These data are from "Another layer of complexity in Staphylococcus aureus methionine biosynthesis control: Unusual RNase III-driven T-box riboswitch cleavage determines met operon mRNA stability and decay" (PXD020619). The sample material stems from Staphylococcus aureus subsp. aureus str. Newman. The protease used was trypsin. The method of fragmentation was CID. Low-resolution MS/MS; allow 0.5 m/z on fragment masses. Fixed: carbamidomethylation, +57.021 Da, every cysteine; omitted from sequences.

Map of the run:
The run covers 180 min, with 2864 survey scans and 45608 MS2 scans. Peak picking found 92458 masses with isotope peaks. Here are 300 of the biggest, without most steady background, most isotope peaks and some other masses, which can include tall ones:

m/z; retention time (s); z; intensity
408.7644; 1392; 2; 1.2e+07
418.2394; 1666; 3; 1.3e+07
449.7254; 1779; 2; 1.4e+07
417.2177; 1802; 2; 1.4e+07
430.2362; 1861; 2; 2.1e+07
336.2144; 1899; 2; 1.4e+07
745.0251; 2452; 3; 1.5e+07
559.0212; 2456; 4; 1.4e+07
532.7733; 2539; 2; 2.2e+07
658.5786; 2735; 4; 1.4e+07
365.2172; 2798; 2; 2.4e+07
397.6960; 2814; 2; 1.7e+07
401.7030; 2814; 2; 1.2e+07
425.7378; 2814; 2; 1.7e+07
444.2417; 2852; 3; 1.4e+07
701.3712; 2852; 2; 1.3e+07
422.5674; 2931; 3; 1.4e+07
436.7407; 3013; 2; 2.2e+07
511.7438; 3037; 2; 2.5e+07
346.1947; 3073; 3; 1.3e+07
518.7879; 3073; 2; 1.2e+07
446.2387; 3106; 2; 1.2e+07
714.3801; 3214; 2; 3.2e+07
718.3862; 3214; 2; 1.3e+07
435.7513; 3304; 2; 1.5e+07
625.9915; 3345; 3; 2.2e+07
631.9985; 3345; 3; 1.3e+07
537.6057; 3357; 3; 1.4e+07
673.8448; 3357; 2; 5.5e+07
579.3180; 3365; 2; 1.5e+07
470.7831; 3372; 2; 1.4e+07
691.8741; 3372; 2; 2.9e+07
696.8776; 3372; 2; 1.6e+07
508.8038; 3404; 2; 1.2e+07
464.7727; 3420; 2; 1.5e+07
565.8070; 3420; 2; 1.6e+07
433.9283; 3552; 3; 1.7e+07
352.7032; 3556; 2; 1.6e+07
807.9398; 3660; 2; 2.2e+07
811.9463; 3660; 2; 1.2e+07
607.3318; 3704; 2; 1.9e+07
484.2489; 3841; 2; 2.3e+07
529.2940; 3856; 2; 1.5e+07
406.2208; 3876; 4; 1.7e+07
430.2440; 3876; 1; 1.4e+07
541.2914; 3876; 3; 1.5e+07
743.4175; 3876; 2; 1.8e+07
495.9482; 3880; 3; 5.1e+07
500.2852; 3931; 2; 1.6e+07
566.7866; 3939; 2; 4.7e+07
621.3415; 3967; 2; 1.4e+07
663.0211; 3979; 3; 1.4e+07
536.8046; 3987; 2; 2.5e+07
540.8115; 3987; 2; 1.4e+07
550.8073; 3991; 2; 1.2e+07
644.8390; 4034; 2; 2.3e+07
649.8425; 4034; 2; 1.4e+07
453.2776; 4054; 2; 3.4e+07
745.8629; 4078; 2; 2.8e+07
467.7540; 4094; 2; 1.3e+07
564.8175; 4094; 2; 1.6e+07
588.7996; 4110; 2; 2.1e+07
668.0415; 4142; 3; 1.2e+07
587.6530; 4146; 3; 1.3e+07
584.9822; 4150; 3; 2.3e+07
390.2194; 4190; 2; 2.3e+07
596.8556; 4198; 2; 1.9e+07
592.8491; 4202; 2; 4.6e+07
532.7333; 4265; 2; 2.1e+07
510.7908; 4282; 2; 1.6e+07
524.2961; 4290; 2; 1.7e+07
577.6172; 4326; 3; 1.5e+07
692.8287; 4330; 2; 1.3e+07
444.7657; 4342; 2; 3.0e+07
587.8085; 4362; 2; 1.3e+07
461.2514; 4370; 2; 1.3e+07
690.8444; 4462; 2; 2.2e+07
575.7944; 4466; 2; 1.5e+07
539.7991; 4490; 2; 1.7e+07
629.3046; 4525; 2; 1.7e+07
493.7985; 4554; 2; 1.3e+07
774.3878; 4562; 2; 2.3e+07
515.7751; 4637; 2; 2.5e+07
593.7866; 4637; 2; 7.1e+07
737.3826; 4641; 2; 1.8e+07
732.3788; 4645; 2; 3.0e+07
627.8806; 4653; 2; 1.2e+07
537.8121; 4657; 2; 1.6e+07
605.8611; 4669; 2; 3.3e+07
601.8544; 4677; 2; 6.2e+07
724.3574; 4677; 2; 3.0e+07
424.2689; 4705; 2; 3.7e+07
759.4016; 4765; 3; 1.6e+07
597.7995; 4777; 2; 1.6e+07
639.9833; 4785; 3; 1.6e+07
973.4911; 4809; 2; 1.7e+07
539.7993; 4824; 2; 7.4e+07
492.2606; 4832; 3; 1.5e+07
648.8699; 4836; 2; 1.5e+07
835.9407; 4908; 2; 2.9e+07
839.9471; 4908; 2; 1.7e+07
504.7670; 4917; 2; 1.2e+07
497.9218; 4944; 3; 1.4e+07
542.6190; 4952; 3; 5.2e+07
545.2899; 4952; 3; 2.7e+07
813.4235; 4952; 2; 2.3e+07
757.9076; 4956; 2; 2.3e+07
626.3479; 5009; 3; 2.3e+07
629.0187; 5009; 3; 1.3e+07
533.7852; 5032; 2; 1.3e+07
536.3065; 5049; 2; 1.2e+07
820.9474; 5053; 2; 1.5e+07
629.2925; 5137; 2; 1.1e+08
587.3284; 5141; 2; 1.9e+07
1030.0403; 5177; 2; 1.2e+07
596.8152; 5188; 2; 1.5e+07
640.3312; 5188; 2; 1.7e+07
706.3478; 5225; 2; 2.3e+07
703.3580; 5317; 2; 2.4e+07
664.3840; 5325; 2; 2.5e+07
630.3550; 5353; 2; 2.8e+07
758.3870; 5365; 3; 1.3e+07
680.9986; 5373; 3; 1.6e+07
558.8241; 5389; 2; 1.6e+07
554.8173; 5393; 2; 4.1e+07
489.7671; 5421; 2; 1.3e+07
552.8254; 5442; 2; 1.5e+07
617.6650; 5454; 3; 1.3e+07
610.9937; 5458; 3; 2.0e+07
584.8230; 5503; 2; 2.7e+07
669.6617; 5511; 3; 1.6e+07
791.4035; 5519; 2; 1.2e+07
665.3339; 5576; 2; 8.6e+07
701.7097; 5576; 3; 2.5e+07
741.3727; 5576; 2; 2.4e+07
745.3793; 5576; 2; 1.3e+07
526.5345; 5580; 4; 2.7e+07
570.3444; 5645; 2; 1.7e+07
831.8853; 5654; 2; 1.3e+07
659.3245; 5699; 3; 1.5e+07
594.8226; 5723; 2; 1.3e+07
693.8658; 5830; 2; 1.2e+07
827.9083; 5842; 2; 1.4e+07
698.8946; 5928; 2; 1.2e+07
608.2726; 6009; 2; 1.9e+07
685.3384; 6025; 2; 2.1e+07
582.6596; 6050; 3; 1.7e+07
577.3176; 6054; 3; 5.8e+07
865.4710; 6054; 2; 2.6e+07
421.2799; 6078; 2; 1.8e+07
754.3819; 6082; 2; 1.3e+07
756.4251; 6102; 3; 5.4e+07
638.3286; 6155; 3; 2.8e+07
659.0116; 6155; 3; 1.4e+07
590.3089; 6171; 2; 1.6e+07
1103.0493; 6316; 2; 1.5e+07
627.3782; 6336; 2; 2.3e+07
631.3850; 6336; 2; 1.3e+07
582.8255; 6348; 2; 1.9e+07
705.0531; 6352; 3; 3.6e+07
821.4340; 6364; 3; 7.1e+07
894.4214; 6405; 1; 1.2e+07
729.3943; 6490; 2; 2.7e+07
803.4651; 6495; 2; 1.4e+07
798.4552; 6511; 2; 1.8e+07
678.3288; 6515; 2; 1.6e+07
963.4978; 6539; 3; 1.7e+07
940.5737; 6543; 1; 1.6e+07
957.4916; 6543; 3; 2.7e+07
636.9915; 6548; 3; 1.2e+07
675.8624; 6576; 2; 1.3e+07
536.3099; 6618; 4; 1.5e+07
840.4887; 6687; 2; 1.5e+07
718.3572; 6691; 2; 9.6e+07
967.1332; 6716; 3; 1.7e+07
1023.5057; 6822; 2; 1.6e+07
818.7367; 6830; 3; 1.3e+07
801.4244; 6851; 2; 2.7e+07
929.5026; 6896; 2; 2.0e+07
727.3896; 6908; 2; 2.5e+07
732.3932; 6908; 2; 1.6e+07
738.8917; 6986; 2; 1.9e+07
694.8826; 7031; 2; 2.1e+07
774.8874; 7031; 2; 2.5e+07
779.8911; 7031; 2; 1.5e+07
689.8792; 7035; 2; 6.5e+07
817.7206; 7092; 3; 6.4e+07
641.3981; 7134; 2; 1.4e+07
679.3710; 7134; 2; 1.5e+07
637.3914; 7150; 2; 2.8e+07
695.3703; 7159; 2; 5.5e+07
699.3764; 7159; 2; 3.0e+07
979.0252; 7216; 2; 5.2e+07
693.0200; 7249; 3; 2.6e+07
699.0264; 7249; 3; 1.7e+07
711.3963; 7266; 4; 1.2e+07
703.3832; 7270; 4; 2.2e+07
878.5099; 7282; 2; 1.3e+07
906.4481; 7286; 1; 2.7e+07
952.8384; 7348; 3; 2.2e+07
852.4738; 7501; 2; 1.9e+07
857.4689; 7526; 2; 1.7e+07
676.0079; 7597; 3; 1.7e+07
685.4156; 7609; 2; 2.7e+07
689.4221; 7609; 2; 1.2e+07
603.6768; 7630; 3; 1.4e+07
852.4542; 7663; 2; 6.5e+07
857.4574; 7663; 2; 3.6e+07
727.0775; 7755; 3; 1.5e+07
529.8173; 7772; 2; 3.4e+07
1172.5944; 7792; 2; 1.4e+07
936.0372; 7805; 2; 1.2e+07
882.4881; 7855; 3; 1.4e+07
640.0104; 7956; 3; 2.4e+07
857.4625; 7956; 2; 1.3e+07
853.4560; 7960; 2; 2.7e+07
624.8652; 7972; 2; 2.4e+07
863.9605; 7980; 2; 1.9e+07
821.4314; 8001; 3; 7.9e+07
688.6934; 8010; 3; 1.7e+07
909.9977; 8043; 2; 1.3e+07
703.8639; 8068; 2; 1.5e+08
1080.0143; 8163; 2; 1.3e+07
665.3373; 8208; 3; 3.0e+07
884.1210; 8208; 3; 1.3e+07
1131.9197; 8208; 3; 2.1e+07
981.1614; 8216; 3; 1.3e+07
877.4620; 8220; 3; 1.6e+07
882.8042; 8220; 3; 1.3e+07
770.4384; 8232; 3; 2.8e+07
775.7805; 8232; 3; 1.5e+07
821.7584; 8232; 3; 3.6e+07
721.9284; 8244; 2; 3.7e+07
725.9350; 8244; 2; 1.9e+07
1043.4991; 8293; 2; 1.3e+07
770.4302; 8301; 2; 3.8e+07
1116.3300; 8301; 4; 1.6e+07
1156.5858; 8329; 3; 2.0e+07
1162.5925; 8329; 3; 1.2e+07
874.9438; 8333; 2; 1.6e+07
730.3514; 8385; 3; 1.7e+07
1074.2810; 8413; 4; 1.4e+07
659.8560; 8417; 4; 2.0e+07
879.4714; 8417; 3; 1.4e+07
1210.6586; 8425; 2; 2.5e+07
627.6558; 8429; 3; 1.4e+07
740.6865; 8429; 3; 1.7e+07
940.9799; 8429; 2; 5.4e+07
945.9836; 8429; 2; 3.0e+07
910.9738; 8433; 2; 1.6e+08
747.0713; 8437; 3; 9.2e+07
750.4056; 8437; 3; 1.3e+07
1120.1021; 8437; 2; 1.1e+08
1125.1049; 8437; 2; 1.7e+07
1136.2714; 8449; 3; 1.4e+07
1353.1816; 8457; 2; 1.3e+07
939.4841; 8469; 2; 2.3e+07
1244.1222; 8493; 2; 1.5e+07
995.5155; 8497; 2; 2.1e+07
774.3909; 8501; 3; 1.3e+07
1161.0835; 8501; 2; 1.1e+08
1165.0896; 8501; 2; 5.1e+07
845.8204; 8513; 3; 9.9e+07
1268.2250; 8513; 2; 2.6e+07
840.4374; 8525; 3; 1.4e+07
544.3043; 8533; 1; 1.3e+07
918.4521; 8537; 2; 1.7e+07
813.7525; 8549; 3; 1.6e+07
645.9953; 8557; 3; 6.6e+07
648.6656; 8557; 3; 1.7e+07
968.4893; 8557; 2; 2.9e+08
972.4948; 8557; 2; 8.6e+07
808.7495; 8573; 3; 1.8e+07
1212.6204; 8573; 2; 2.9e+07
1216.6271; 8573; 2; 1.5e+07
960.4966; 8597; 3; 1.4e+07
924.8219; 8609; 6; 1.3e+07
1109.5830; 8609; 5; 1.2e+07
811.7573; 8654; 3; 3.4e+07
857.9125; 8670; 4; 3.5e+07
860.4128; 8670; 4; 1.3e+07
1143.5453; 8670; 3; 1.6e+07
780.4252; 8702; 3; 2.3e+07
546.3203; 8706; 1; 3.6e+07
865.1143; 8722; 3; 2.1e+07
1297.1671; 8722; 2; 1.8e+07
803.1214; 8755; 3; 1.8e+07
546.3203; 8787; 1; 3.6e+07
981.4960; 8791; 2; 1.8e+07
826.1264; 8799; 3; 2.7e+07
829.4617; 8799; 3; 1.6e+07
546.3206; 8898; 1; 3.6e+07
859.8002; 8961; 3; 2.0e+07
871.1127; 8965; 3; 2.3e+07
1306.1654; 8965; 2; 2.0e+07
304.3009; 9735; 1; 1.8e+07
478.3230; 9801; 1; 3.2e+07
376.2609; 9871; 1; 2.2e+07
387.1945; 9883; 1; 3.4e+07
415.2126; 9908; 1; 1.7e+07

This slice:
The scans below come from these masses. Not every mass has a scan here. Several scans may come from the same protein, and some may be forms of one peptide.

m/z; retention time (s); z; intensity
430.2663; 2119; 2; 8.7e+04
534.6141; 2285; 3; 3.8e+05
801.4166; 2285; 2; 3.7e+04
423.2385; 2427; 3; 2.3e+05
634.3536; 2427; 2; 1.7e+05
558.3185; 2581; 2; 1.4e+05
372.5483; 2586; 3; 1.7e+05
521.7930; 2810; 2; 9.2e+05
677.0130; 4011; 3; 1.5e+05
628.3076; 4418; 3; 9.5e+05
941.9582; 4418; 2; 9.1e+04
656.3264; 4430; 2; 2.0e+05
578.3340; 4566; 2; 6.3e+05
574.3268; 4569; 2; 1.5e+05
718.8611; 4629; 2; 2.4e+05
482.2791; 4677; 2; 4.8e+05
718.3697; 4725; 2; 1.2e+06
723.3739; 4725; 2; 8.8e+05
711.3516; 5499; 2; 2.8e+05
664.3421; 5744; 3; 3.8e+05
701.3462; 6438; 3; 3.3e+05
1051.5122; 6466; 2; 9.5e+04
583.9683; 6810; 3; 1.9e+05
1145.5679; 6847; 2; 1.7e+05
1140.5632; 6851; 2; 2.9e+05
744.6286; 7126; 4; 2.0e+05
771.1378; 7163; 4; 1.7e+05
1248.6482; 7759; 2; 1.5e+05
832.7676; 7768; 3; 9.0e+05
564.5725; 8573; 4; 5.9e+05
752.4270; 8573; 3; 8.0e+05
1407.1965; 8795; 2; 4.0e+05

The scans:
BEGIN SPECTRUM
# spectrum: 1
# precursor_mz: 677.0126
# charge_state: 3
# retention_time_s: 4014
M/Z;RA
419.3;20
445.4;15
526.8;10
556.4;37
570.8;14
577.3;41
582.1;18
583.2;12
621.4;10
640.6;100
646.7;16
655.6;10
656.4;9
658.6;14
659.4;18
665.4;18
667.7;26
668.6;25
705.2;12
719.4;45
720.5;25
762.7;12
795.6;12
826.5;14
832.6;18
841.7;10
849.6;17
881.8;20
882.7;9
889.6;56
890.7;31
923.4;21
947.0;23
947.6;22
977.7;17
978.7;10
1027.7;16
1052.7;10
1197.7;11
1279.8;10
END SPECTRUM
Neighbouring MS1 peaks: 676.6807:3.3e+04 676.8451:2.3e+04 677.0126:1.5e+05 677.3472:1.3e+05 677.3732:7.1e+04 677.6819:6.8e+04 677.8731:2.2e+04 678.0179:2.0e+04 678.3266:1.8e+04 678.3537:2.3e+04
Top hit: K[Label:13C(6)15N(2)]LQQDVEQYGLYHAYR[Label:13C(6)15N(4)]
Conf.: high, 99%
Source protein: Ribonucleoside-diphosphate reductase (nrdE, A0A0H3KF30)
Fragment matches:
419.3 y3
556.4 y4
719.4 y5
889.6 y7
445.4 y7²⁺
1052.7 y8
526.8 y8²⁺
655.6 y10²⁺
705.2 y11²⁺
762.7 y12²⁺
826.5 y13²⁺
947.0 y15²⁺
621.4 b5
849.6 b7
977.7 b8
570.8 b9²⁺
1197.7 b10
841.7 b14²⁺
923.4 b15²⁺
832.6 y6 or b14-H2O²⁺
978.7 b8 13C

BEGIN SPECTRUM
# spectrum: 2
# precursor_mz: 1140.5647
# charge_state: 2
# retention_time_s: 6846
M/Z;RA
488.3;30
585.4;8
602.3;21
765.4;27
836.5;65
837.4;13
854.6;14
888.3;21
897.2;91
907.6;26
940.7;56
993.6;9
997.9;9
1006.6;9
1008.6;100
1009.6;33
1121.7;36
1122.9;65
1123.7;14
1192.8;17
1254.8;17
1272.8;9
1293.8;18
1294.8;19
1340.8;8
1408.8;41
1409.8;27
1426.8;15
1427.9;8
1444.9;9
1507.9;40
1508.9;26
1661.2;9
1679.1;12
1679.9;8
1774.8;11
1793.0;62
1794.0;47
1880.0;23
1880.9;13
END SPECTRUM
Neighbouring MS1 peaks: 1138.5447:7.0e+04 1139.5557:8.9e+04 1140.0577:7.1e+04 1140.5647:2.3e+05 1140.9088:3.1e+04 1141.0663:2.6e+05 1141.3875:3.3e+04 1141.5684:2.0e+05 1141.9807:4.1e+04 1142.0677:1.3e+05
Top hit: VTSISPGMVDTAITAAYNPTDR
Conf.: high, 99%
Source protein: NAD-dependent epimerase/dehydratase (NWMN_2375, A0A0H3KAF8)
Fragment matches:
602.3 y5
765.4 y6
836.5 y7
907.6 y8
1008.6 y9
1121.7 y10
1192.8 y11
1293.8 y12
1408.8 y13
1507.9 y14
1793.0 y17
897.2 y17²⁺
1880.0 y18
940.7 y18²⁺
1272.8 b13
1444.9 b15
1679.1 b17
888.3 y17-H2O²⁺
854.6 b9-H2O
1254.8 b13-H2O
1426.8 b15-H2O
488.3 y4 or b5
585.4 b6 or y5-NH3
837.4 y7 13C
1009.6 y9 13C
1409.8 y13 13C
1427.9 b15-H2O 13C
1508.9 y14 13C
1794.0 y17 13C
1880.9 y18 13C

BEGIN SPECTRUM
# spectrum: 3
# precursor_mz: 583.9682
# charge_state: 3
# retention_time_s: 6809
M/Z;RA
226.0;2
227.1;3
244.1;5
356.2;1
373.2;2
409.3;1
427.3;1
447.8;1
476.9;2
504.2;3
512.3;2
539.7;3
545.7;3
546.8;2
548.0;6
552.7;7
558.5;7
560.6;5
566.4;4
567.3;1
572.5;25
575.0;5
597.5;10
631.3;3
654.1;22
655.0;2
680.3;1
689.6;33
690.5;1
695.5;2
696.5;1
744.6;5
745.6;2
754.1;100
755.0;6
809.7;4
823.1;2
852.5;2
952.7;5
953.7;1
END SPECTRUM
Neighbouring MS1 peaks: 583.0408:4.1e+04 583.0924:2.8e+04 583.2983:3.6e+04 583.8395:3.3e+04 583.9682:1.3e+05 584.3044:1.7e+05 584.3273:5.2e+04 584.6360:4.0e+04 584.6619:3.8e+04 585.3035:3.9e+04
Top hit: DQEALVAYLEEVKDK
Conf.: high, 99%
Source protein: Ribonucleoside-diphosphate reductase (nrdE, A0A0H3KF30)
Fragment matches:
548.0 y9²⁺
597.5 y10²⁺
654.1 y11²⁺
689.6 y12²⁺
754.1 y13²⁺
545.7 y14³⁺
631.3 b11²⁺
227.1 b2-NH3

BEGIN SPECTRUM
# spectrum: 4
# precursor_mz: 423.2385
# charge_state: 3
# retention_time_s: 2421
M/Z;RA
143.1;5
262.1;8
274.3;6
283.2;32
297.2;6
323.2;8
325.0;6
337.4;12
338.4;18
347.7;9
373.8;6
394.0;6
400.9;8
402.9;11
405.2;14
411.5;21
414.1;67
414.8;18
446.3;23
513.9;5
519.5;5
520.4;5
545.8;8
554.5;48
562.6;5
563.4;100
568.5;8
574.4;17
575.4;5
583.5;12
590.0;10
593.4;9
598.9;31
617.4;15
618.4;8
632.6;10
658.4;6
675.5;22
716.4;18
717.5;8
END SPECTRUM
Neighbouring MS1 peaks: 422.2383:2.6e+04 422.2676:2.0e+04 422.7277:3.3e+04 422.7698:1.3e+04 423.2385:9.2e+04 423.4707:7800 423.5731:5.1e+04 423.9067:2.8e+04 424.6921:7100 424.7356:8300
Top hit: AAVHTITQGLEK
Conf.: high, 99%
Source protein: NAD-dependent epimerase/dehydratase (NWMN_2375, A0A0H3KAF8)
Fragment matches:
446.3 y4
574.4 y5
675.5 y6
338.4 y6²⁺
513.9 y9²⁺
563.4 y10²⁺
598.9 y11²⁺
143.1 b2
593.4 b6
297.2 b6²⁺
347.7 b7²⁺
658.4 y6-NH3
554.5 y10-H2O²⁺
590.0 y11-H2O²⁺
402.9 b8-H2O²⁺

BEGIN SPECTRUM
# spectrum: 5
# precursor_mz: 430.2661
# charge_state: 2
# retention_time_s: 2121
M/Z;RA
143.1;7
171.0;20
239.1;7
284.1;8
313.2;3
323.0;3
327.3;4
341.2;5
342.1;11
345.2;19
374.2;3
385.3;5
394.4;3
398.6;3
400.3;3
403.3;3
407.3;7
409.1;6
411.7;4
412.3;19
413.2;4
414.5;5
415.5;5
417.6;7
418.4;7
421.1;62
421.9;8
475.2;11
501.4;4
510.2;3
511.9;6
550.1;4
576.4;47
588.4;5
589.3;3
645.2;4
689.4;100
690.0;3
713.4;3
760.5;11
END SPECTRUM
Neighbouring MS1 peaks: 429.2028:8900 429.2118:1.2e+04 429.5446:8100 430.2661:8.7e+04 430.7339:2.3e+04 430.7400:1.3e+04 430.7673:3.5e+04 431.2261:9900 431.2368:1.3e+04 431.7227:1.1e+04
Top hit: VAITTQVK
Conf.: high, 99%
Source protein: Molybdenum cofactor biosynthesis protein B (moaB, P65406)
Fragment matches:
374.2 y3
475.2 y4
576.4 y5
689.4 y6
345.2 y6²⁺
760.5 y7
171.0 b2
284.1 b3
385.3 b4
713.4 b7
143.1 a2
421.1 precursor-H2O²⁺

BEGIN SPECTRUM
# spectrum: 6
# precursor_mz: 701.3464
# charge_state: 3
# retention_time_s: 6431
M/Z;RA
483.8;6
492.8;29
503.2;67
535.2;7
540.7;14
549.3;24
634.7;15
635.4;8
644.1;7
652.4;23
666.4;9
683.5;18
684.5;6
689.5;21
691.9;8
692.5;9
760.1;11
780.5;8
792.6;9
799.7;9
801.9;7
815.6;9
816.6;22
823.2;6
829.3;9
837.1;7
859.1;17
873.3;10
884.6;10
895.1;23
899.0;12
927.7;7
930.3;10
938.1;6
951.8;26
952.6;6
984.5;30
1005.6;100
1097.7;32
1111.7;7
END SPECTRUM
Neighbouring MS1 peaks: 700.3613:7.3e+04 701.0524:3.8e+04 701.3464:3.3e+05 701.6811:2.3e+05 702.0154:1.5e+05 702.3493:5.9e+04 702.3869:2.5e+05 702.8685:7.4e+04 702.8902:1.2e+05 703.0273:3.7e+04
Top hit: HTNEGIFQGLPQNFNVMR
Conf.: high, 99%
Source protein: Para-aminobenzoate synthase component II (pabA, A0A0H3K6Q7)
Fragment matches:
666.4 y5
780.5 y6
1005.6 y8
503.2 y8²⁺
984.5 b9
492.8 b9²⁺
1097.7 b10
549.3 b10²⁺
792.6 b14²⁺
899.0 b16²⁺
635.4 b6-NH3
483.8 b9-H2O²⁺
652.4 b6 or y11²⁺

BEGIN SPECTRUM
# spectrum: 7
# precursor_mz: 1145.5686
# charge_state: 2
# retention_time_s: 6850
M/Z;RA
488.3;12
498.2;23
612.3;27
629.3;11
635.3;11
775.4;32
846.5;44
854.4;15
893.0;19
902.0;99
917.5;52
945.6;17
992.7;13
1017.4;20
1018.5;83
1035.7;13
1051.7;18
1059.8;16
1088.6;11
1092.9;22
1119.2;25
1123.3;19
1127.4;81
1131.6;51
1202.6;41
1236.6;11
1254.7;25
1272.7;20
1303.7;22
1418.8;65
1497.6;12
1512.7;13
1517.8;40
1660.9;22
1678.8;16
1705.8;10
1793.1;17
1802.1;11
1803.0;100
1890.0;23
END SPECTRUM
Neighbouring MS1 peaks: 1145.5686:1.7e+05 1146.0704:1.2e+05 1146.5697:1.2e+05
Relative to scan 2, the neutral mass is about 10.01 Da heavier. Recurring here: scan 2's b13 and b17. Shifted by that mass: that scan's y5 to 612.3, y6 to 775.4, y7 to 846.5, y8 to 917.5, y9 to 1018.5.
Top hit: VTSISPGMVDTAITAAYNPTDR[Label:13C(6)15N(4)]
Conf.: high, 99%
Source protein: NAD-dependent epimerase/dehydratase (NWMN_2375, A0A0H3KAF8)
Fragment matches:
498.2 y4
612.3 y5
775.4 y6
846.5 y7
917.5 y8
1018.5 y9
1131.6 y10
1202.6 y11
1303.7 y12
1418.8 y13
1517.8 y14
1705.8 y16
1803.0 y17
902.0 y17²⁺
945.6 y18²⁺
488.3 b5
1088.6 b11
1272.7 b13
1678.8 b17
1793.1 b18
893.0 y17-H2O²⁺
854.4 b9-H2O
1254.7 b13-H2O
1660.9 b17-H2O
1890.0 y18 or b19

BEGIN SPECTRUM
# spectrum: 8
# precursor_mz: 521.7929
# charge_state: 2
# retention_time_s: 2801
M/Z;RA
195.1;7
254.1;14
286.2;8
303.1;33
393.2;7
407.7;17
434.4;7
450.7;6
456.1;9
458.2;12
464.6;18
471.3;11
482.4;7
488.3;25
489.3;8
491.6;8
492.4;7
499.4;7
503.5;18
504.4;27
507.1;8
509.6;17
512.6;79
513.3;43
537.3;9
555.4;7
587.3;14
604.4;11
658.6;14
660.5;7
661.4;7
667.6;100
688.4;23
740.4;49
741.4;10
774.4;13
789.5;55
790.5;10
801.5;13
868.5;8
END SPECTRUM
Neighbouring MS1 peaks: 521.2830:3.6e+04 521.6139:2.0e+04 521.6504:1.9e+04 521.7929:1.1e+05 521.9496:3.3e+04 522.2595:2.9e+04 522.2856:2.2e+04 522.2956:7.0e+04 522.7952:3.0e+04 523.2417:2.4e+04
Top hit: AAVLTVSDTR[Label:13C(6)15N(4)]
Conf.: high, 99%
Source protein: Molybdenum cofactor biosynthesis protein B (moaB, P65406)
Fragment matches:
286.2 y2
488.3 y4
587.3 y5
688.4 y6
801.5 y7
450.7 y8²⁺
555.4 b6
471.3 y4-NH3
537.3 b6-H2O
512.6 precursor-H2O²⁺
489.3 y4 13C

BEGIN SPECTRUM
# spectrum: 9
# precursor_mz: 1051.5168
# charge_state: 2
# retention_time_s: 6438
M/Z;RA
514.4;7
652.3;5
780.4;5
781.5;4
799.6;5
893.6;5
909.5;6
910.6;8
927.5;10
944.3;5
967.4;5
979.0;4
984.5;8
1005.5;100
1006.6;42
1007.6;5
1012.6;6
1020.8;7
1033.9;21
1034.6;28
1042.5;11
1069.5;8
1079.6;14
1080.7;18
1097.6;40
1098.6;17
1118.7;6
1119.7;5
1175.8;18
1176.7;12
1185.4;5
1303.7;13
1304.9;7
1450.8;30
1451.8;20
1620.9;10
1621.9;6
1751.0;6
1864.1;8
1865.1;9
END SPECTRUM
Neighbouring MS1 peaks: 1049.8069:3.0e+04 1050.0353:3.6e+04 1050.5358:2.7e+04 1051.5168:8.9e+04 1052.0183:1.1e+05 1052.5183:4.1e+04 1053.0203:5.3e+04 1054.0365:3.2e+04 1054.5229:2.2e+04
The same neutral mass as scan 6, in a different charge state and at about the same time. Shared peaks include scan 6's b9, b10, y6 and y8.
Top hit: HTNEGIFQGLPQNFNVMR
Conf.: fairly high, 90%
Source protein: Para-aminobenzoate synthase component II (pabA, A0A0H3K6Q7)
Fragment matches:
780.4 y6
1005.5 y8
1118.7 y9
1175.8 y10
1303.7 y11
1450.8 y12
1620.9 y14
1864.1 y16
652.3 b6
799.6 b7
927.5 b8
984.5 b9
1097.6 b10
909.5 b8-H2O
910.6 b8-NH3
967.4 b9-NH3
1079.6 b10-H2O
1080.7 b10-NH3
1069.5 a10
1042.5 precursor-H2O²⁺
1006.6 y8 13C
1098.6 b10 13C
1119.7 y9 13C
1176.7 y10 13C
1304.9 y11 13C
1451.8 y12 13C
1621.9 y14 13C
1865.1 y16 13C

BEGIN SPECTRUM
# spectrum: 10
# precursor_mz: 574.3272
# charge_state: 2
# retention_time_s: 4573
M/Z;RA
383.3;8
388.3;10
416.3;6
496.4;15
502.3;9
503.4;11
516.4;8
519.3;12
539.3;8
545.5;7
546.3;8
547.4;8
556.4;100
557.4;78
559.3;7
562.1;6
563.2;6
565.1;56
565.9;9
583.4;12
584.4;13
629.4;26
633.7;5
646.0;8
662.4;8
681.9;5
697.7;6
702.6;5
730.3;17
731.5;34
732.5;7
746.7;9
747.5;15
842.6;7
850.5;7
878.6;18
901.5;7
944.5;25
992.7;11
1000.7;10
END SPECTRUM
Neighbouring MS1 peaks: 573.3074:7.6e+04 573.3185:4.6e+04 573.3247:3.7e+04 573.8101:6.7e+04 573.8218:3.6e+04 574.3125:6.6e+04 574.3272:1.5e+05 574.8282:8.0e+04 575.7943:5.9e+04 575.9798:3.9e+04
Top hit: AAYNVIQAIGK
Conf.: high, 99%
Source protein: Neutral metalloproteinase (aur, A0A0H3KFC0)
Fragment matches:
388.3 y4
516.4 y5
629.4 y6
842.6 y8
503.4 y9²⁺
539.3 y10²⁺
519.3 b5
944.5 b9
502.3 b5-NH3
565.1 precursor-H2O²⁺

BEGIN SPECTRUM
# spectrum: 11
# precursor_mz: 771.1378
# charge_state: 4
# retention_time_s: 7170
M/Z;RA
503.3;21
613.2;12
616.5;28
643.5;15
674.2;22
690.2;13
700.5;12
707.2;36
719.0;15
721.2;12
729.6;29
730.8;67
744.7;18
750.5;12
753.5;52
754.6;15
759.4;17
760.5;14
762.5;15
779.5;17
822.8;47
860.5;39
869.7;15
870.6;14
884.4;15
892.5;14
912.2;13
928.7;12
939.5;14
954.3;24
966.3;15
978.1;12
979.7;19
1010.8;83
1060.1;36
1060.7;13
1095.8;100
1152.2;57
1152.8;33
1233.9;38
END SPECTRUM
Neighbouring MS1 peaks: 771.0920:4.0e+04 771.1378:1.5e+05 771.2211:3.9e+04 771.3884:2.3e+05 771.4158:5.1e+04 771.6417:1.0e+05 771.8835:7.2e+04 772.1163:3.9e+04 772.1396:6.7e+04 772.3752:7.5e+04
Top hit: TNDKSQYLEDYNQHVAIVALYLANGNK
Conf.: fairly high, 90%
Source protein: Ribonucleoside-diphosphate reductase (nrdE, A0A0H3KF30)
Fragment matches:
503.3 y5
616.5 y6
779.5 y7
892.5 y8
954.3 b16²⁺
1010.8 b17²⁺
1060.1 b18²⁺
707.2 b18³⁺
1095.8 b19²⁺
730.8 b19³⁺
1152.2 b20²⁺
1233.9 b21²⁺
822.8 b21³⁺
884.4 b23³⁺

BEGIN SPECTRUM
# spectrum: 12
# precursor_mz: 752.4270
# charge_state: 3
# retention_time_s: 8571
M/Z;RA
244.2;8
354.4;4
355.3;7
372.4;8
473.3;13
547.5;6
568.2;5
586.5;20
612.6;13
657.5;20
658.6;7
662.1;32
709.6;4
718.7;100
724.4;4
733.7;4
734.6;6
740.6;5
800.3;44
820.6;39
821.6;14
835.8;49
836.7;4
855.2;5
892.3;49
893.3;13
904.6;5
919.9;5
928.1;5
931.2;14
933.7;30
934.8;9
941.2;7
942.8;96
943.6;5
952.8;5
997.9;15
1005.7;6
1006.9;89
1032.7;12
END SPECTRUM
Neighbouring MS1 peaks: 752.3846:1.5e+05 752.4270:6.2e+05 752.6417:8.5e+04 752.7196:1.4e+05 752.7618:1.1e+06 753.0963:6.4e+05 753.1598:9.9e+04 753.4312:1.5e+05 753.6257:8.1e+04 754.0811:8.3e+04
Top hit: KKLEPQDIAEAVLYALTQPK
Conf.: high, 99%
Source protein: NAD-dependent epimerase/dehydratase (NWMN_2375, A0A0H3KAF8)
Fragment matches:
244.2 y2
372.4 y3
473.3 y4
586.5 y5
657.5 y6
820.6 y7
933.7 y8
1032.7 y9
724.4 b6
952.8 b8
612.6 b11²⁺
662.1 b12²⁺
718.7 b13²⁺
800.3 b14²⁺
835.8 b15²⁺
892.3 b16²⁺
942.8 b17²⁺
1006.9 b18²⁺
355.3 y3-NH3
1005.7 b9-H2O
997.9 b18-H2O²⁺
658.6 y6 13C
821.6 y7 13C
934.8 y8 13C

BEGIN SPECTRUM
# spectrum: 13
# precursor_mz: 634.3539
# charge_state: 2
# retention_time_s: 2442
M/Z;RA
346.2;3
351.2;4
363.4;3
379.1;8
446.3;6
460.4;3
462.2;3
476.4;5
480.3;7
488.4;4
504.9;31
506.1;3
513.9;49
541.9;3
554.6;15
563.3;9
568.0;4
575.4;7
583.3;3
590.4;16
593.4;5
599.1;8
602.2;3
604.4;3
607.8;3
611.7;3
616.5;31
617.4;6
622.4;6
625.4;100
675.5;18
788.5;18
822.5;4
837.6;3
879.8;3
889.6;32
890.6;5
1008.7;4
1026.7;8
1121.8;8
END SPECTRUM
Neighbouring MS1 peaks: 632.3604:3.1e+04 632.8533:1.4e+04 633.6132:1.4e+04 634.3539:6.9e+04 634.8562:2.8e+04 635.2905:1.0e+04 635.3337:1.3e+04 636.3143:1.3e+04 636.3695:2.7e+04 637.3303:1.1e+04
Same neutral mass as scan 4, at another charge and at about the same time. The peaks in common include that scan's b6, y4, y6, y9²⁺ and y10²⁺.
Top hit: AAVHTITQGLEK
Conf.: high, 99%
Source protein: NAD-dependent epimerase/dehydratase (NWMN_2375, A0A0H3KAF8)
Fragment matches:
446.3 y4
675.5 y6
788.5 y7
889.6 y8
1026.7 y9
513.9 y9²⁺
563.3 y10²⁺
480.3 b5
593.4 b6
822.5 b8
1121.8 b11
1008.7 y9-H2O
504.9 y9-H2O²⁺
554.6 y10-H2O²⁺
575.4 b6-H2O
351.2 a4
625.4 precursor-H2O²⁺
890.6 y8 13C

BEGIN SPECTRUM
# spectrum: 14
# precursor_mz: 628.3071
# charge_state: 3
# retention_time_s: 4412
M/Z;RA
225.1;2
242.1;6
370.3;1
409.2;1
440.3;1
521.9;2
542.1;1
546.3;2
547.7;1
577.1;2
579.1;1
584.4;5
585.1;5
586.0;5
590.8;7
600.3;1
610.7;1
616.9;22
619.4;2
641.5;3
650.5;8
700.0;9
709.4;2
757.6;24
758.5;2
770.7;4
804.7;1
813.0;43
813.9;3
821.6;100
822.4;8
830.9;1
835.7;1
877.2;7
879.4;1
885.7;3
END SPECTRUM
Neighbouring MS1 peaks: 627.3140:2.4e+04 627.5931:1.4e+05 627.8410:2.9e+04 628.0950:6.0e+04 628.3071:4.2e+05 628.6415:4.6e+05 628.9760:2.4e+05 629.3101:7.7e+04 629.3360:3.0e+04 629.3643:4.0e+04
Top hit: LQQDVEQYGLYHAYR
Conf.: high, 99%
Source protein: Ribonucleoside-diphosphate reductase (nrdE, A0A0H3KF30)
Fragment matches:
546.3 y4
709.4 y5
822.4 y6
879.4 y7
521.9 y8²⁺
650.5 y10²⁺
700.0 y11²⁺
757.6 y12²⁺
821.6 y13²⁺
885.7 y14²⁺
590.8 y14³⁺
242.1 b2
584.4 b5
641.5 y10-H2O²⁺

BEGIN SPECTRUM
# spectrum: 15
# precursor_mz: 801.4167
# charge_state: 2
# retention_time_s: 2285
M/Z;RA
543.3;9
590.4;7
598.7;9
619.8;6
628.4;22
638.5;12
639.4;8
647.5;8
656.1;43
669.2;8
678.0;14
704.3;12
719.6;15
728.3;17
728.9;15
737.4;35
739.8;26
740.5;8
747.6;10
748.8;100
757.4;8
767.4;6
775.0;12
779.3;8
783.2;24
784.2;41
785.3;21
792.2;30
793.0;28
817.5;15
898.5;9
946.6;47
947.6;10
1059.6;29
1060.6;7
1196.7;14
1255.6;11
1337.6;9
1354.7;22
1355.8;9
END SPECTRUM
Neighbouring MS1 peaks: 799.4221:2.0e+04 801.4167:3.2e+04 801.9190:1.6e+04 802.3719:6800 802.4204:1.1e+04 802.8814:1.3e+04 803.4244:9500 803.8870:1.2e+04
Top hit: KYNHIELNNEVTK
Conf.: high, 99%
Source protein: Ribonucleoside-diphosphate reductase (nrdE, A0A0H3KF30)
Fragment matches:
590.4 y5
704.3 y6
817.5 y7
946.6 y8
1059.6 y9
1196.7 y10
656.1 y11²⁺
737.4 y12²⁺
543.3 b4
898.5 b7
1255.6 b10
1354.7 b11
678.0 b11²⁺
767.4 b6-H2O
1337.6 b11-NH3
757.4 a6
628.4 a5 or b10²⁺
947.6 y8 13C
1060.6 y9 13C
1355.8 b11 13C

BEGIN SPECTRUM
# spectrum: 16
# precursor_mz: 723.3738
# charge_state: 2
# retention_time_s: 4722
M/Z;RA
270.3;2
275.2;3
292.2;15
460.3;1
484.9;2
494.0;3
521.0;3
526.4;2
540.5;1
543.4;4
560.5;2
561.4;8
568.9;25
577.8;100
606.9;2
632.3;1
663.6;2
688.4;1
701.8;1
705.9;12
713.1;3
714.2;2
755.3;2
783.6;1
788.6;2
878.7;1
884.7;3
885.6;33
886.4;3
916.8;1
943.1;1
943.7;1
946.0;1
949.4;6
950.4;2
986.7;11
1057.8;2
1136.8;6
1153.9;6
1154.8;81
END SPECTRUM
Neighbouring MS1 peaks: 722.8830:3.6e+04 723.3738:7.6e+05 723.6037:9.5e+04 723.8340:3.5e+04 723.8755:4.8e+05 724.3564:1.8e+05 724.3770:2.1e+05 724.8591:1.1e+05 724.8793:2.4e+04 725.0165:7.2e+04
Top hit: YQPATPTFLNAGR[Label:13C(6)15N(4)]
Conf.: high, 99%
Source protein: Ribonucleoside-diphosphate reductase (nrdE, A0A0H3KF30)
Fragment matches:
540.5 y5
885.6 y8
986.7 y9
494.0 y9²⁺
1154.8 y11
577.8 y11²⁺
292.2 b2
460.3 b4
561.4 b5
1136.8 y11-H2O
568.9 y11-H2O²⁺
275.2 b2-NH3
543.4 b5-H2O

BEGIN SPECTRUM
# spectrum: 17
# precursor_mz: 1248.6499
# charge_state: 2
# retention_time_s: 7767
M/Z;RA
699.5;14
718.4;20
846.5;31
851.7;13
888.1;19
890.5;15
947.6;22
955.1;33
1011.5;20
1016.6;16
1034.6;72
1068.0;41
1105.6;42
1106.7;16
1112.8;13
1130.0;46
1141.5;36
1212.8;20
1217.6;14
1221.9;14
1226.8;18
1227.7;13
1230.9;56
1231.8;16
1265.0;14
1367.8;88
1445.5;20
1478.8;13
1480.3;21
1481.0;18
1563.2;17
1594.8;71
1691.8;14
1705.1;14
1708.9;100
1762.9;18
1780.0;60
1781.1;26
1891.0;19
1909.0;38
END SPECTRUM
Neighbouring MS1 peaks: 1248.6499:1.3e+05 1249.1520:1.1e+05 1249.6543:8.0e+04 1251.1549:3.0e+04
Top hit: TLFLLEANNLDFASTKEELEAK
Conf.: high, 99%
Source protein: Uncharacterized protein (NWMN_0115, A0A0H3K6D1)
Fragment matches:
718.4 y6
846.5 y7
947.6 y8
1034.6 y9
1105.6 y10
1367.8 y12
1594.8 y14
1708.9 y15
1780.0 y16
1909.0 y17
955.1 y17²⁺
1011.5 y18²⁺
1068.0 y19²⁺
1141.5 y20²⁺
1016.6 b9
1691.8 y15-NH3
1762.9 y16-NH3
699.5 b6-H2O
1112.8 b10-NH3
1226.8 b11-H2O
1891.0 b17-NH3 or y17-H2O
1106.7 y10 13C
1781.1 y16 13C

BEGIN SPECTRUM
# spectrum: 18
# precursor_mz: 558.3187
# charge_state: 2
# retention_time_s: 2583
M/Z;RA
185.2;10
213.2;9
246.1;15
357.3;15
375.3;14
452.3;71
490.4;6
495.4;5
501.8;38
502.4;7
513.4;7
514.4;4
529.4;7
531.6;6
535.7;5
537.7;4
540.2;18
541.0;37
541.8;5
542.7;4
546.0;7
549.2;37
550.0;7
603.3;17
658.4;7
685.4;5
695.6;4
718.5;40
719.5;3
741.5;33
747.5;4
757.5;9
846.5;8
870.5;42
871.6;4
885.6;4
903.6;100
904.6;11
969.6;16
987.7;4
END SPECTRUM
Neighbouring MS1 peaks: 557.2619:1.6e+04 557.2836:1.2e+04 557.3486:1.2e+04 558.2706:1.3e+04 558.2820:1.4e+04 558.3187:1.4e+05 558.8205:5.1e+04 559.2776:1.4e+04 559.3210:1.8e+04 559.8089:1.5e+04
Top hit: LVGKDLDEVK
Conf.: high, 99%
Source protein: Uncharacterized protein (NWMN_0115, A0A0H3K6D1)
Fragment matches:
246.1 y2
375.3 y3
490.4 y4
603.3 y5
718.5 y6
846.5 y7
903.6 y8
452.3 y8²⁺
501.8 y9²⁺
213.2 b2
513.4 b5
741.5 b7
870.5 b8
969.6 b9
357.3 y3-H2O
885.6 y8-H2O
495.4 b5-H2O
185.2 a2
549.2 precursor-H2O²⁺
719.5 y6 13C
871.6 b8 13C
904.6 y8 13C

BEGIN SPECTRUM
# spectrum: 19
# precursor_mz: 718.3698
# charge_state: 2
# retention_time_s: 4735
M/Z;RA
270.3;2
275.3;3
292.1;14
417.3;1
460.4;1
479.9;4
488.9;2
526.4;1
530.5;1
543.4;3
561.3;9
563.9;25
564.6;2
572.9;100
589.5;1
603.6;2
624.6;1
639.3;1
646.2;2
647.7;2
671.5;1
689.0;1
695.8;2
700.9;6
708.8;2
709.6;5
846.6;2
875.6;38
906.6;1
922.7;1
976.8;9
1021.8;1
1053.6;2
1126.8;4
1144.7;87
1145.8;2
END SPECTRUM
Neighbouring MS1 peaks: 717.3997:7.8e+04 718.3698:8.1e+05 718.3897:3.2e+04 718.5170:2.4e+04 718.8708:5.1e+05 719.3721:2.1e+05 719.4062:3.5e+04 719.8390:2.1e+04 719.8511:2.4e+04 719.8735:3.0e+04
Compared with scan 16, this peptide measures about 10.01 Da lighter. Recurring here: scan 16's b2 and b5. Shifted by that mass, divided by the ion's charge: scan 16's y8 to 875.6, y9 to 976.8, y11 to 1144.7, y11²⁺ to 572.9.
Top hit: YQPATPTFLNAGR
Conf.: fairly high, 90%
Source protein: Ribonucleoside-diphosphate reductase (nrdE, A0A0H3KF30)
Fragment matches:
417.3 y4
875.6 y8
976.8 y9
1144.7 y11
572.9 y11²⁺
292.1 b2
561.3 b5
906.6 b8
479.9 y9-H2O²⁺
1126.8 y11-H2O
563.9 y11-H2O²⁺
275.3 b2-NH3
543.4 b5-H2O
709.6 precursor-H2O²⁺
1145.8 y11 13C

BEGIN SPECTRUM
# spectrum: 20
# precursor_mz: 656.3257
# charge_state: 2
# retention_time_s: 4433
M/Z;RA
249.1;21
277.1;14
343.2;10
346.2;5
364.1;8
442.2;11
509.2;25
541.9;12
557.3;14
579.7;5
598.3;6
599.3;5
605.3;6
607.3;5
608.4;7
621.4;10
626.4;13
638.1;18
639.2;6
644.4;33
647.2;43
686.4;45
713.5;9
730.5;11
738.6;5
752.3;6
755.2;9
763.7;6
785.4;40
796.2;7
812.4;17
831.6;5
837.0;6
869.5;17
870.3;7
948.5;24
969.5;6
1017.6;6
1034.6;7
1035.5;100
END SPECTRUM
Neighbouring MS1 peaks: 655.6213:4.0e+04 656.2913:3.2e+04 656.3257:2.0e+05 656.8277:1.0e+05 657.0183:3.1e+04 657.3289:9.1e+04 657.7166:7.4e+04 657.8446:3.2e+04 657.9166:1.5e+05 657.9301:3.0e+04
Top hit: YLSYVEDVGTR[Label:13C(6)15N(4)]
Conf.: high, 99%
Source protein: Molybdenum cofactor biosynthesis protein B (moaB, P65406)
Fragment matches:
343.2 y3
442.2 y4
557.3 y5
686.4 y6
785.4 y7
948.5 y8
1035.5 y9
277.1 b2
364.1 b3
626.4 b5
755.2 b6
870.3 b7
969.5 b8
1017.6 y9-H2O
346.2 b3-H2O
509.2 b4-H2O
608.4 b5-H2O
249.1 a2
598.3 a5
647.2 precursor-H2O²⁺

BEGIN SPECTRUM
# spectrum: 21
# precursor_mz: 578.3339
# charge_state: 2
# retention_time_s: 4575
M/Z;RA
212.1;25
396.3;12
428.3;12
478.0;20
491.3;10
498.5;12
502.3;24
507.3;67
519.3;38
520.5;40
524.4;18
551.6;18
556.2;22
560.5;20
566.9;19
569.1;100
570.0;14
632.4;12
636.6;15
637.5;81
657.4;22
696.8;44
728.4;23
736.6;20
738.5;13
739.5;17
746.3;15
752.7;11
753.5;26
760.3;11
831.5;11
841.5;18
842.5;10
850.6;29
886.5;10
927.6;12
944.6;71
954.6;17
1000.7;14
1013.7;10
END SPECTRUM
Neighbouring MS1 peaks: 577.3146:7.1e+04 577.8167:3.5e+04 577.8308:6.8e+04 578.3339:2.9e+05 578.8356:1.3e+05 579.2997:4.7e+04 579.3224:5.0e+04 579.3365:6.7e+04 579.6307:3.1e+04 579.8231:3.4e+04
Against scan 10, the neutral mass is about 8.01 Da heavier. The peaks in common include that scan's b5 and b9. Shifted by that mass, divided by the ion's charge: that scan's y4 to 396.3, y5 to 524.4, y6 to 637.5, y8 to 850.6, y9²⁺ to 507.3.
Top hit: AAYNVIQAIGK[Label:13C(6)15N(2)]
Conf.: high, 99%
Source protein: Neutral metalloproteinase (aur, A0A0H3KFC0)
Fragment matches:
212.1 y2
396.3 y4
524.4 y5
637.5 y6
736.6 y7
850.6 y8
1013.7 y9
507.3 y9²⁺
519.3 b5
632.4 b6
831.5 b8
944.6 b9
502.3 b5-NH3
927.6 b9-NH3
491.3 a5
569.1 precursor-H2O²⁺

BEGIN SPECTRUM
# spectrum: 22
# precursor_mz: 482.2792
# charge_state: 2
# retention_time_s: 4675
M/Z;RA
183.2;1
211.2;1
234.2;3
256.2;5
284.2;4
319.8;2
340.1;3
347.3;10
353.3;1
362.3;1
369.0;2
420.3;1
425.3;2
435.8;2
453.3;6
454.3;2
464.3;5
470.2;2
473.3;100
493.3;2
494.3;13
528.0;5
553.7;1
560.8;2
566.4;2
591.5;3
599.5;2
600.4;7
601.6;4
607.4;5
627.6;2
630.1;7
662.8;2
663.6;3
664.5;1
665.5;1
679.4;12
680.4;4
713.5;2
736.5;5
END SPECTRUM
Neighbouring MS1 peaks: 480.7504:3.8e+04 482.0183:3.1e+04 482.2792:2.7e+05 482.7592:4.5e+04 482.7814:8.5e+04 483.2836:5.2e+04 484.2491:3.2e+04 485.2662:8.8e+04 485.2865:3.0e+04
Top hit: QVELFLSK
Conf.: high, 99%
Source protein: Para-aminobenzoate synthase component II (pabA, A0A0H3K6Q7)
Fragment matches:
234.2 y2
347.3 y3
494.3 y4
607.4 y5
736.5 y6
369.0 y6²⁺
470.2 b4
340.1 b3-NH3
453.3 b4-NH3
600.4 b5-NH3
473.3 precursor-H2O²⁺
454.3 b4-NH3 13C

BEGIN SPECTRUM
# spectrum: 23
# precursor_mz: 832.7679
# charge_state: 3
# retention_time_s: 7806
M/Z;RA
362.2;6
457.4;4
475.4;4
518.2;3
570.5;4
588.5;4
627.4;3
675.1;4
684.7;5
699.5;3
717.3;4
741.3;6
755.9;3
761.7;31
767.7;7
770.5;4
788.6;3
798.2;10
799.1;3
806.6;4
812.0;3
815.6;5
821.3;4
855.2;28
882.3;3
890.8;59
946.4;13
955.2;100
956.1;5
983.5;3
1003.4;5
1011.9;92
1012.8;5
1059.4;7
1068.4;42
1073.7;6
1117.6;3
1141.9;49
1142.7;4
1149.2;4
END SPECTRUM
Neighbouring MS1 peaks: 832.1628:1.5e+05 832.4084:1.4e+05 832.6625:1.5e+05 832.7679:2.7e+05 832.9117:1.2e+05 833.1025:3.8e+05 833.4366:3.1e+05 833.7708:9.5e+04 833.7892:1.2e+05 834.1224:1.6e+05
The same neutral mass as scan 17, in a different charge state. Shared peaks include that scan's y17²⁺, y18²⁺, y19²⁺ and y20²⁺.
Top hit: TLFLLEANNLDFASTKEELEAK
Conf.: fairly high, 90%
Source protein: Uncharacterized protein (NWMN_0115, A0A0H3K6D1)
Fragment matches:
798.2 y14²⁺
855.2 y15²⁺
890.8 y16²⁺
955.2 y17²⁺
1011.9 y18²⁺
1068.4 y19²⁺
1141.9 y20²⁺
761.7 y20³⁺
362.2 b3
475.4 b4
588.5 b5
717.3 b6
788.6 b7
770.5 b7-H2O

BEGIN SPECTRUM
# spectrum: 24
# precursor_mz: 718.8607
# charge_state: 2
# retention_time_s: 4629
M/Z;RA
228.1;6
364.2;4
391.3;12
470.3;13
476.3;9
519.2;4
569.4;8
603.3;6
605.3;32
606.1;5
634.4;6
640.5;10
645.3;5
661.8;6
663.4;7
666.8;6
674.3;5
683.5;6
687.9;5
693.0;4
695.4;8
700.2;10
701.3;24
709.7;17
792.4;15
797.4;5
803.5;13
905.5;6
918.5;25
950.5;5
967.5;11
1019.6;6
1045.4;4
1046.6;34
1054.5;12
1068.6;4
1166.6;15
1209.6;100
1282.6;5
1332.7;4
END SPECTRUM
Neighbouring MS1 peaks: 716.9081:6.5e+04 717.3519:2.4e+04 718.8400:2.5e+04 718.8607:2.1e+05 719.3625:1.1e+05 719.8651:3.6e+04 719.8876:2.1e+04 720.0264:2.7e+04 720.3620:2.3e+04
Top hit: NIYQDYAVTDVK[Label:13C(6)15N(2)]
Conf.: high, 99%
Source protein: Neutral metalloproteinase (aur, A0A0H3KFC0)
Fragment matches:
470.3 y4
569.4 y5
640.5 y6
803.5 y7
918.5 y8
1046.6 y9
1209.6 y10
605.3 y10²⁺
228.1 b2
391.3 b3
519.2 b4
634.4 b5
797.4 b6
967.5 b8
1068.6 b9
1282.6 b11
950.5 b8-NH3
1166.6 b10-NH3
709.7 precursor-H2O²⁺

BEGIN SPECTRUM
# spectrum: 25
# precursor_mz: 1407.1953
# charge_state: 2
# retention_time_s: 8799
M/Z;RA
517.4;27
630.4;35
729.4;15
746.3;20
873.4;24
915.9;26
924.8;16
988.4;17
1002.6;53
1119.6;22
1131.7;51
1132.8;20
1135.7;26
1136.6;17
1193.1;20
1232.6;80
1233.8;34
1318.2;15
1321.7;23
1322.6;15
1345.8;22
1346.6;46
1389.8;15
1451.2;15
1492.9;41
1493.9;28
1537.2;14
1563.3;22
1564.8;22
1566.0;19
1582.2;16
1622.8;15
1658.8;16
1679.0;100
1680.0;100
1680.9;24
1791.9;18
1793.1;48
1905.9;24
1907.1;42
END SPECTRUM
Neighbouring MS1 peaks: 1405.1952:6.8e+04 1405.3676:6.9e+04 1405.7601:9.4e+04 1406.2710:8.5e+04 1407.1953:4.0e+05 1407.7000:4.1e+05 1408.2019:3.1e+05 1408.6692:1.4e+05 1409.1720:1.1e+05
Top hit: TNYTVDTLNLGEFITESGEVIDNLR
Conf.: high, 99%
Source protein: Uncharacterized protein (NWMN_0011, A0A0H3KD65)
Fragment matches:
517.4 y4
630.4 y5
729.4 y6
1002.6 y9
1131.7 y10
1232.6 y11
1345.8 y12
1492.9 y13
1679.0 y15
1791.9 y16
1905.9 y17
1135.7 b10
1321.7 b12
1564.8 b14-NH3
1132.8 y10 13C
1136.6 b10 13C
1233.8 y11 13C
1322.6 b12 13C
1493.9 y13 13C
1566.0 b14-NH3 13C
1680.0 y15 13C

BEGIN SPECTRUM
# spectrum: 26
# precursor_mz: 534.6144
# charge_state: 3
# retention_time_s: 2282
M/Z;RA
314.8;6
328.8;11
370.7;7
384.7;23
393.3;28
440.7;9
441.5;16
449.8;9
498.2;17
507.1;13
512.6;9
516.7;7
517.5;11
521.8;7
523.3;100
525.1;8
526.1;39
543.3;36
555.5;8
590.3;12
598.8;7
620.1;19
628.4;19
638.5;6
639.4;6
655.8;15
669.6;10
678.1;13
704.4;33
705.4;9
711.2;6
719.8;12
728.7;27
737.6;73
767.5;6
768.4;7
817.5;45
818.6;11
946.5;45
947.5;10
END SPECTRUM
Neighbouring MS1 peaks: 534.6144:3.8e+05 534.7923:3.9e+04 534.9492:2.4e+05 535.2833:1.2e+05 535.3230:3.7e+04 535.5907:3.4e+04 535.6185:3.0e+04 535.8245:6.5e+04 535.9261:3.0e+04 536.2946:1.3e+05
The same neutral mass as scan 15, at another charge and at about the same time. Recurring here: that scan's b4, b11²⁺, y5, y6, y7, y8, y11²⁺ and y12²⁺.
Top hit: KYNHIELNNEVTK
Conf.: high, 99%
Source protein: Ribonucleoside-diphosphate reductase (nrdE, A0A0H3KF30)
Fragment matches:
590.3 y5
704.4 y6
817.5 y7
946.5 y8
598.8 y10²⁺
655.8 y11²⁺
737.6 y12²⁺
543.3 b4
328.8 b5²⁺
393.3 b6²⁺
449.8 b7²⁺
507.1 b8²⁺
678.1 b11²⁺
638.5 b5-H2O
767.5 b6-H2O
768.4 b6-NH3
628.4 b10²⁺ or a5
728.7 b12²⁺ or y12-H2O²⁺
705.4 y6 13C
818.6 y7 13C
947.5 y8 13C

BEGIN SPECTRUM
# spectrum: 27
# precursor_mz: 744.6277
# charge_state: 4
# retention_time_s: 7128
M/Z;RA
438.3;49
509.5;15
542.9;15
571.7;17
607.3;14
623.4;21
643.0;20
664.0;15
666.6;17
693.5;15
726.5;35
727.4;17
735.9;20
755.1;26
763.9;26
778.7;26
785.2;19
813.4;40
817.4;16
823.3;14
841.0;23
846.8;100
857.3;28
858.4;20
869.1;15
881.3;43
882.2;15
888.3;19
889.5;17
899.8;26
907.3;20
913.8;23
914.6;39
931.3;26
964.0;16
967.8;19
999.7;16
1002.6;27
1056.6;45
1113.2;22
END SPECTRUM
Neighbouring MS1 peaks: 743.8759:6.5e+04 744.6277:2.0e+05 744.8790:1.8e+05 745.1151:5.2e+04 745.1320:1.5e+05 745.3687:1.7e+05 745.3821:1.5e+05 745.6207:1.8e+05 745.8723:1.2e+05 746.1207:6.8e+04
Top hit: FR[Label:13C(6)15N(4)]DSVHSGMDALTVVSDVANIQNAPGVR[Label:13C(6)15N(4)]
Conf.: high, 99%
Source protein: Ribonucleoside-diphosphate reductase (nrdE, A0A0H3KF30)
Fragment matches:
438.3 y4
509.5 y5
623.4 y6
888.3 y26³⁺
607.3 b11²⁺
664.0 b12²⁺
763.9 b14²⁺
813.4 b15²⁺
542.9 b15³⁺
857.3 b16²⁺
914.6 b17²⁺
964.0 b18²⁺
999.7 b19²⁺
1056.6 b20²⁺
823.3 b23³⁺
846.8 b24³⁺
931.3 b27³⁺
755.1 b14-H2O²⁺
571.7 b10²⁺ or b16³⁺

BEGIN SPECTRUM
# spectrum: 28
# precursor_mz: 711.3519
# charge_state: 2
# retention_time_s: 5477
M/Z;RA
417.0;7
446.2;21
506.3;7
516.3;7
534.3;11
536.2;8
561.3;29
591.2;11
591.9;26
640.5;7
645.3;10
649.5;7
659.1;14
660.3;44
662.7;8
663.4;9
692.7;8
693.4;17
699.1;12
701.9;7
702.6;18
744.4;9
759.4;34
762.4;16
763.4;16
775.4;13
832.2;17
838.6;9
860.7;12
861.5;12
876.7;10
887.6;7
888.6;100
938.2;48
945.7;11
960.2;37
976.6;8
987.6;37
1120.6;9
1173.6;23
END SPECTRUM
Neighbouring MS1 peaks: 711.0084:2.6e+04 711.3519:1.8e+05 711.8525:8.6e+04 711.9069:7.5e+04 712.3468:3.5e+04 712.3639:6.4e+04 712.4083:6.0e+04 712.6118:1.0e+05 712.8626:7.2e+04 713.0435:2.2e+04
Top hit: TTVDELNLMTER
Conf.: high, 99%
Source protein: Putative long chain fatty acid-CoA ligase VraA (NWMN_0123, A0A0H3K687)
Fragment matches:
536.2 y4
649.5 y5
763.4 y6
876.7 y7
1120.6 y9
417.0 b4
702.6 precursor-H2O²⁺

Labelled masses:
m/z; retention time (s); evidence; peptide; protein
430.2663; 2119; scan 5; VAITTQVK; moaB
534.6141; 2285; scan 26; KYNHIELNNEVTK; nrdE
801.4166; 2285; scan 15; KYNHIELNNEVTK; nrdE
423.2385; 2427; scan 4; AAVHTITQGLEK; NAD-dependent epimerase/dehydratase (A0A0H3KAF8)
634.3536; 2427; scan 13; AAVHTITQGLEK; NAD-dependent epimerase/dehydratase (A0A0H3KAF8)
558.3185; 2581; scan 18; LVGKDLDEVK; Uncharacterized protein (A0A0H3K6D1)
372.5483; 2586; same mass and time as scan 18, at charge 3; LVGKDLDEVK; Uncharacterized protein (A0A0H3K6D1)
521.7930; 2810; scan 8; AAVLTVSDTR[Label:13C(6)15N(4)]; moaB
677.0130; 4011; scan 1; K[Label:13C(6)15N(2)]LQQDVEQYGLYHAYR[Label:13C(6)15N(4)]; nrdE
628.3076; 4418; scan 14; LQQDVEQYGLYHAYR; nrdE
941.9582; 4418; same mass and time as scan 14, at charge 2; LQQDVEQYGLYHAYR; nrdE
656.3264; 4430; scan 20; YLSYVEDVGTR[Label:13C(6)15N(4)]; moaB
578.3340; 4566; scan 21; AAYNVIQAIGK[Label:13C(6)15N(2)]; aur
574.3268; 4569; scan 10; AAYNVIQAIGK; aur
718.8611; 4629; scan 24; NIYQDYAVTDVK[Label:13C(6)15N(2)]; aur
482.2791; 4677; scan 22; QVELFLSK; pabA
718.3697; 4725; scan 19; YQPATPTFLNAGR; nrdE
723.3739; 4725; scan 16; YQPATPTFLNAGR[Label:13C(6)15N(4)]; nrdE
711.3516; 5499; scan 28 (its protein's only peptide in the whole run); TTVDELNLMTER; Putative long chain fatty acid-CoA ligase VraA (A0A0H3K687) (rests on one peptide)
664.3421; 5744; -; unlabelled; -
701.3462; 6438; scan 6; HTNEGIFQGLPQNFNVMR; pabA
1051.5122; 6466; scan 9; HTNEGIFQGLPQNFNVMR; pabA
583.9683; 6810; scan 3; DQEALVAYLEEVKDK; nrdE
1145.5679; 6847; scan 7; VTSISPGMVDTAITAAYNPTDR[Label:13C(6)15N(4)]; NAD-dependent epimerase/dehydratase (A0A0H3KAF8)
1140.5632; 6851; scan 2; VTSISPGMVDTAITAAYNPTDR; NAD-dependent epimerase/dehydratase (A0A0H3KAF8)
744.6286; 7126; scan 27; FR[Label:13C(6)15N(4)]DSVHSGMDALTVVSDVANIQNAPGVR[Label:13C(6)15N(4)]; nrdE
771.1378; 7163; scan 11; TNDKSQYLEDYNQHVAIVALYLANGNK; nrdE
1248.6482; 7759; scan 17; TLFLLEANNLDFASTKEELEAK; Uncharacterized protein (A0A0H3K6D1)
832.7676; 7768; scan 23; TLFLLEANNLDFASTKEELEAK; Uncharacterized protein (A0A0H3K6D1)
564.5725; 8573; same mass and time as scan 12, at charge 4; KKLEPQDIAEAVLYALTQPK; NAD-dependent epimerase/dehydratase (A0A0H3KAF8)
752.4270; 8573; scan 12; KKLEPQDIAEAVLYALTQPK; NAD-dependent epimerase/dehydratase (A0A0H3KAF8)
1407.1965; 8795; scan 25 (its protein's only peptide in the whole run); TNYTVDTLNLGEFITESGEVIDNLR; Uncharacterized protein (A0A0H3KD65) (rests on one peptide)

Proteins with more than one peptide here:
- Scans 1, 3, 11, 14, 15, 16, 19, 26 and 27: 7 peptides of Ribonucleoside-diphosphate reductase (nrdE, A0A0H3KF30). These scans cover residues 25-37, 49-63, 126-152, 167-179, 443-470 and 578-593 of its 718 residues.
- Scans 2, 4, 7, 12 and 13: 3 peptides of NAD-dependent epimerase/dehydratase (NWMN_2375, A0A0H3KAF8). These scans cover residues 158-169 and 178-219 of its 231 residues.
- Scans 5, 8 and 20: 3 peptides of Molybdenum cofactor biosynthesis protein B (moaB, P65406). These scans cover residues 15-24, 59-66 and 111-121 of its 168 residues.
- Scans 6, 9 and 22: 2 peptides of Para-aminobenzoate synthase component II (pabA, A0A0H3K6Q7). These scans cover residues 110-127 and 181-188 of its 197 residues.
- Scans 10, 21 and 24: 2 peptides of Neutral metalloproteinase (aur, A0A0H3KFC0). These scans cover residues 64-75 and 445-455 of its 509 residues.
- Scans 17, 18 and 23: 2 peptides of Uncharacterized protein (NWMN_0115, A0A0H3K6D1). These scans cover residues 2-23 and 78-87 of its 170 residues.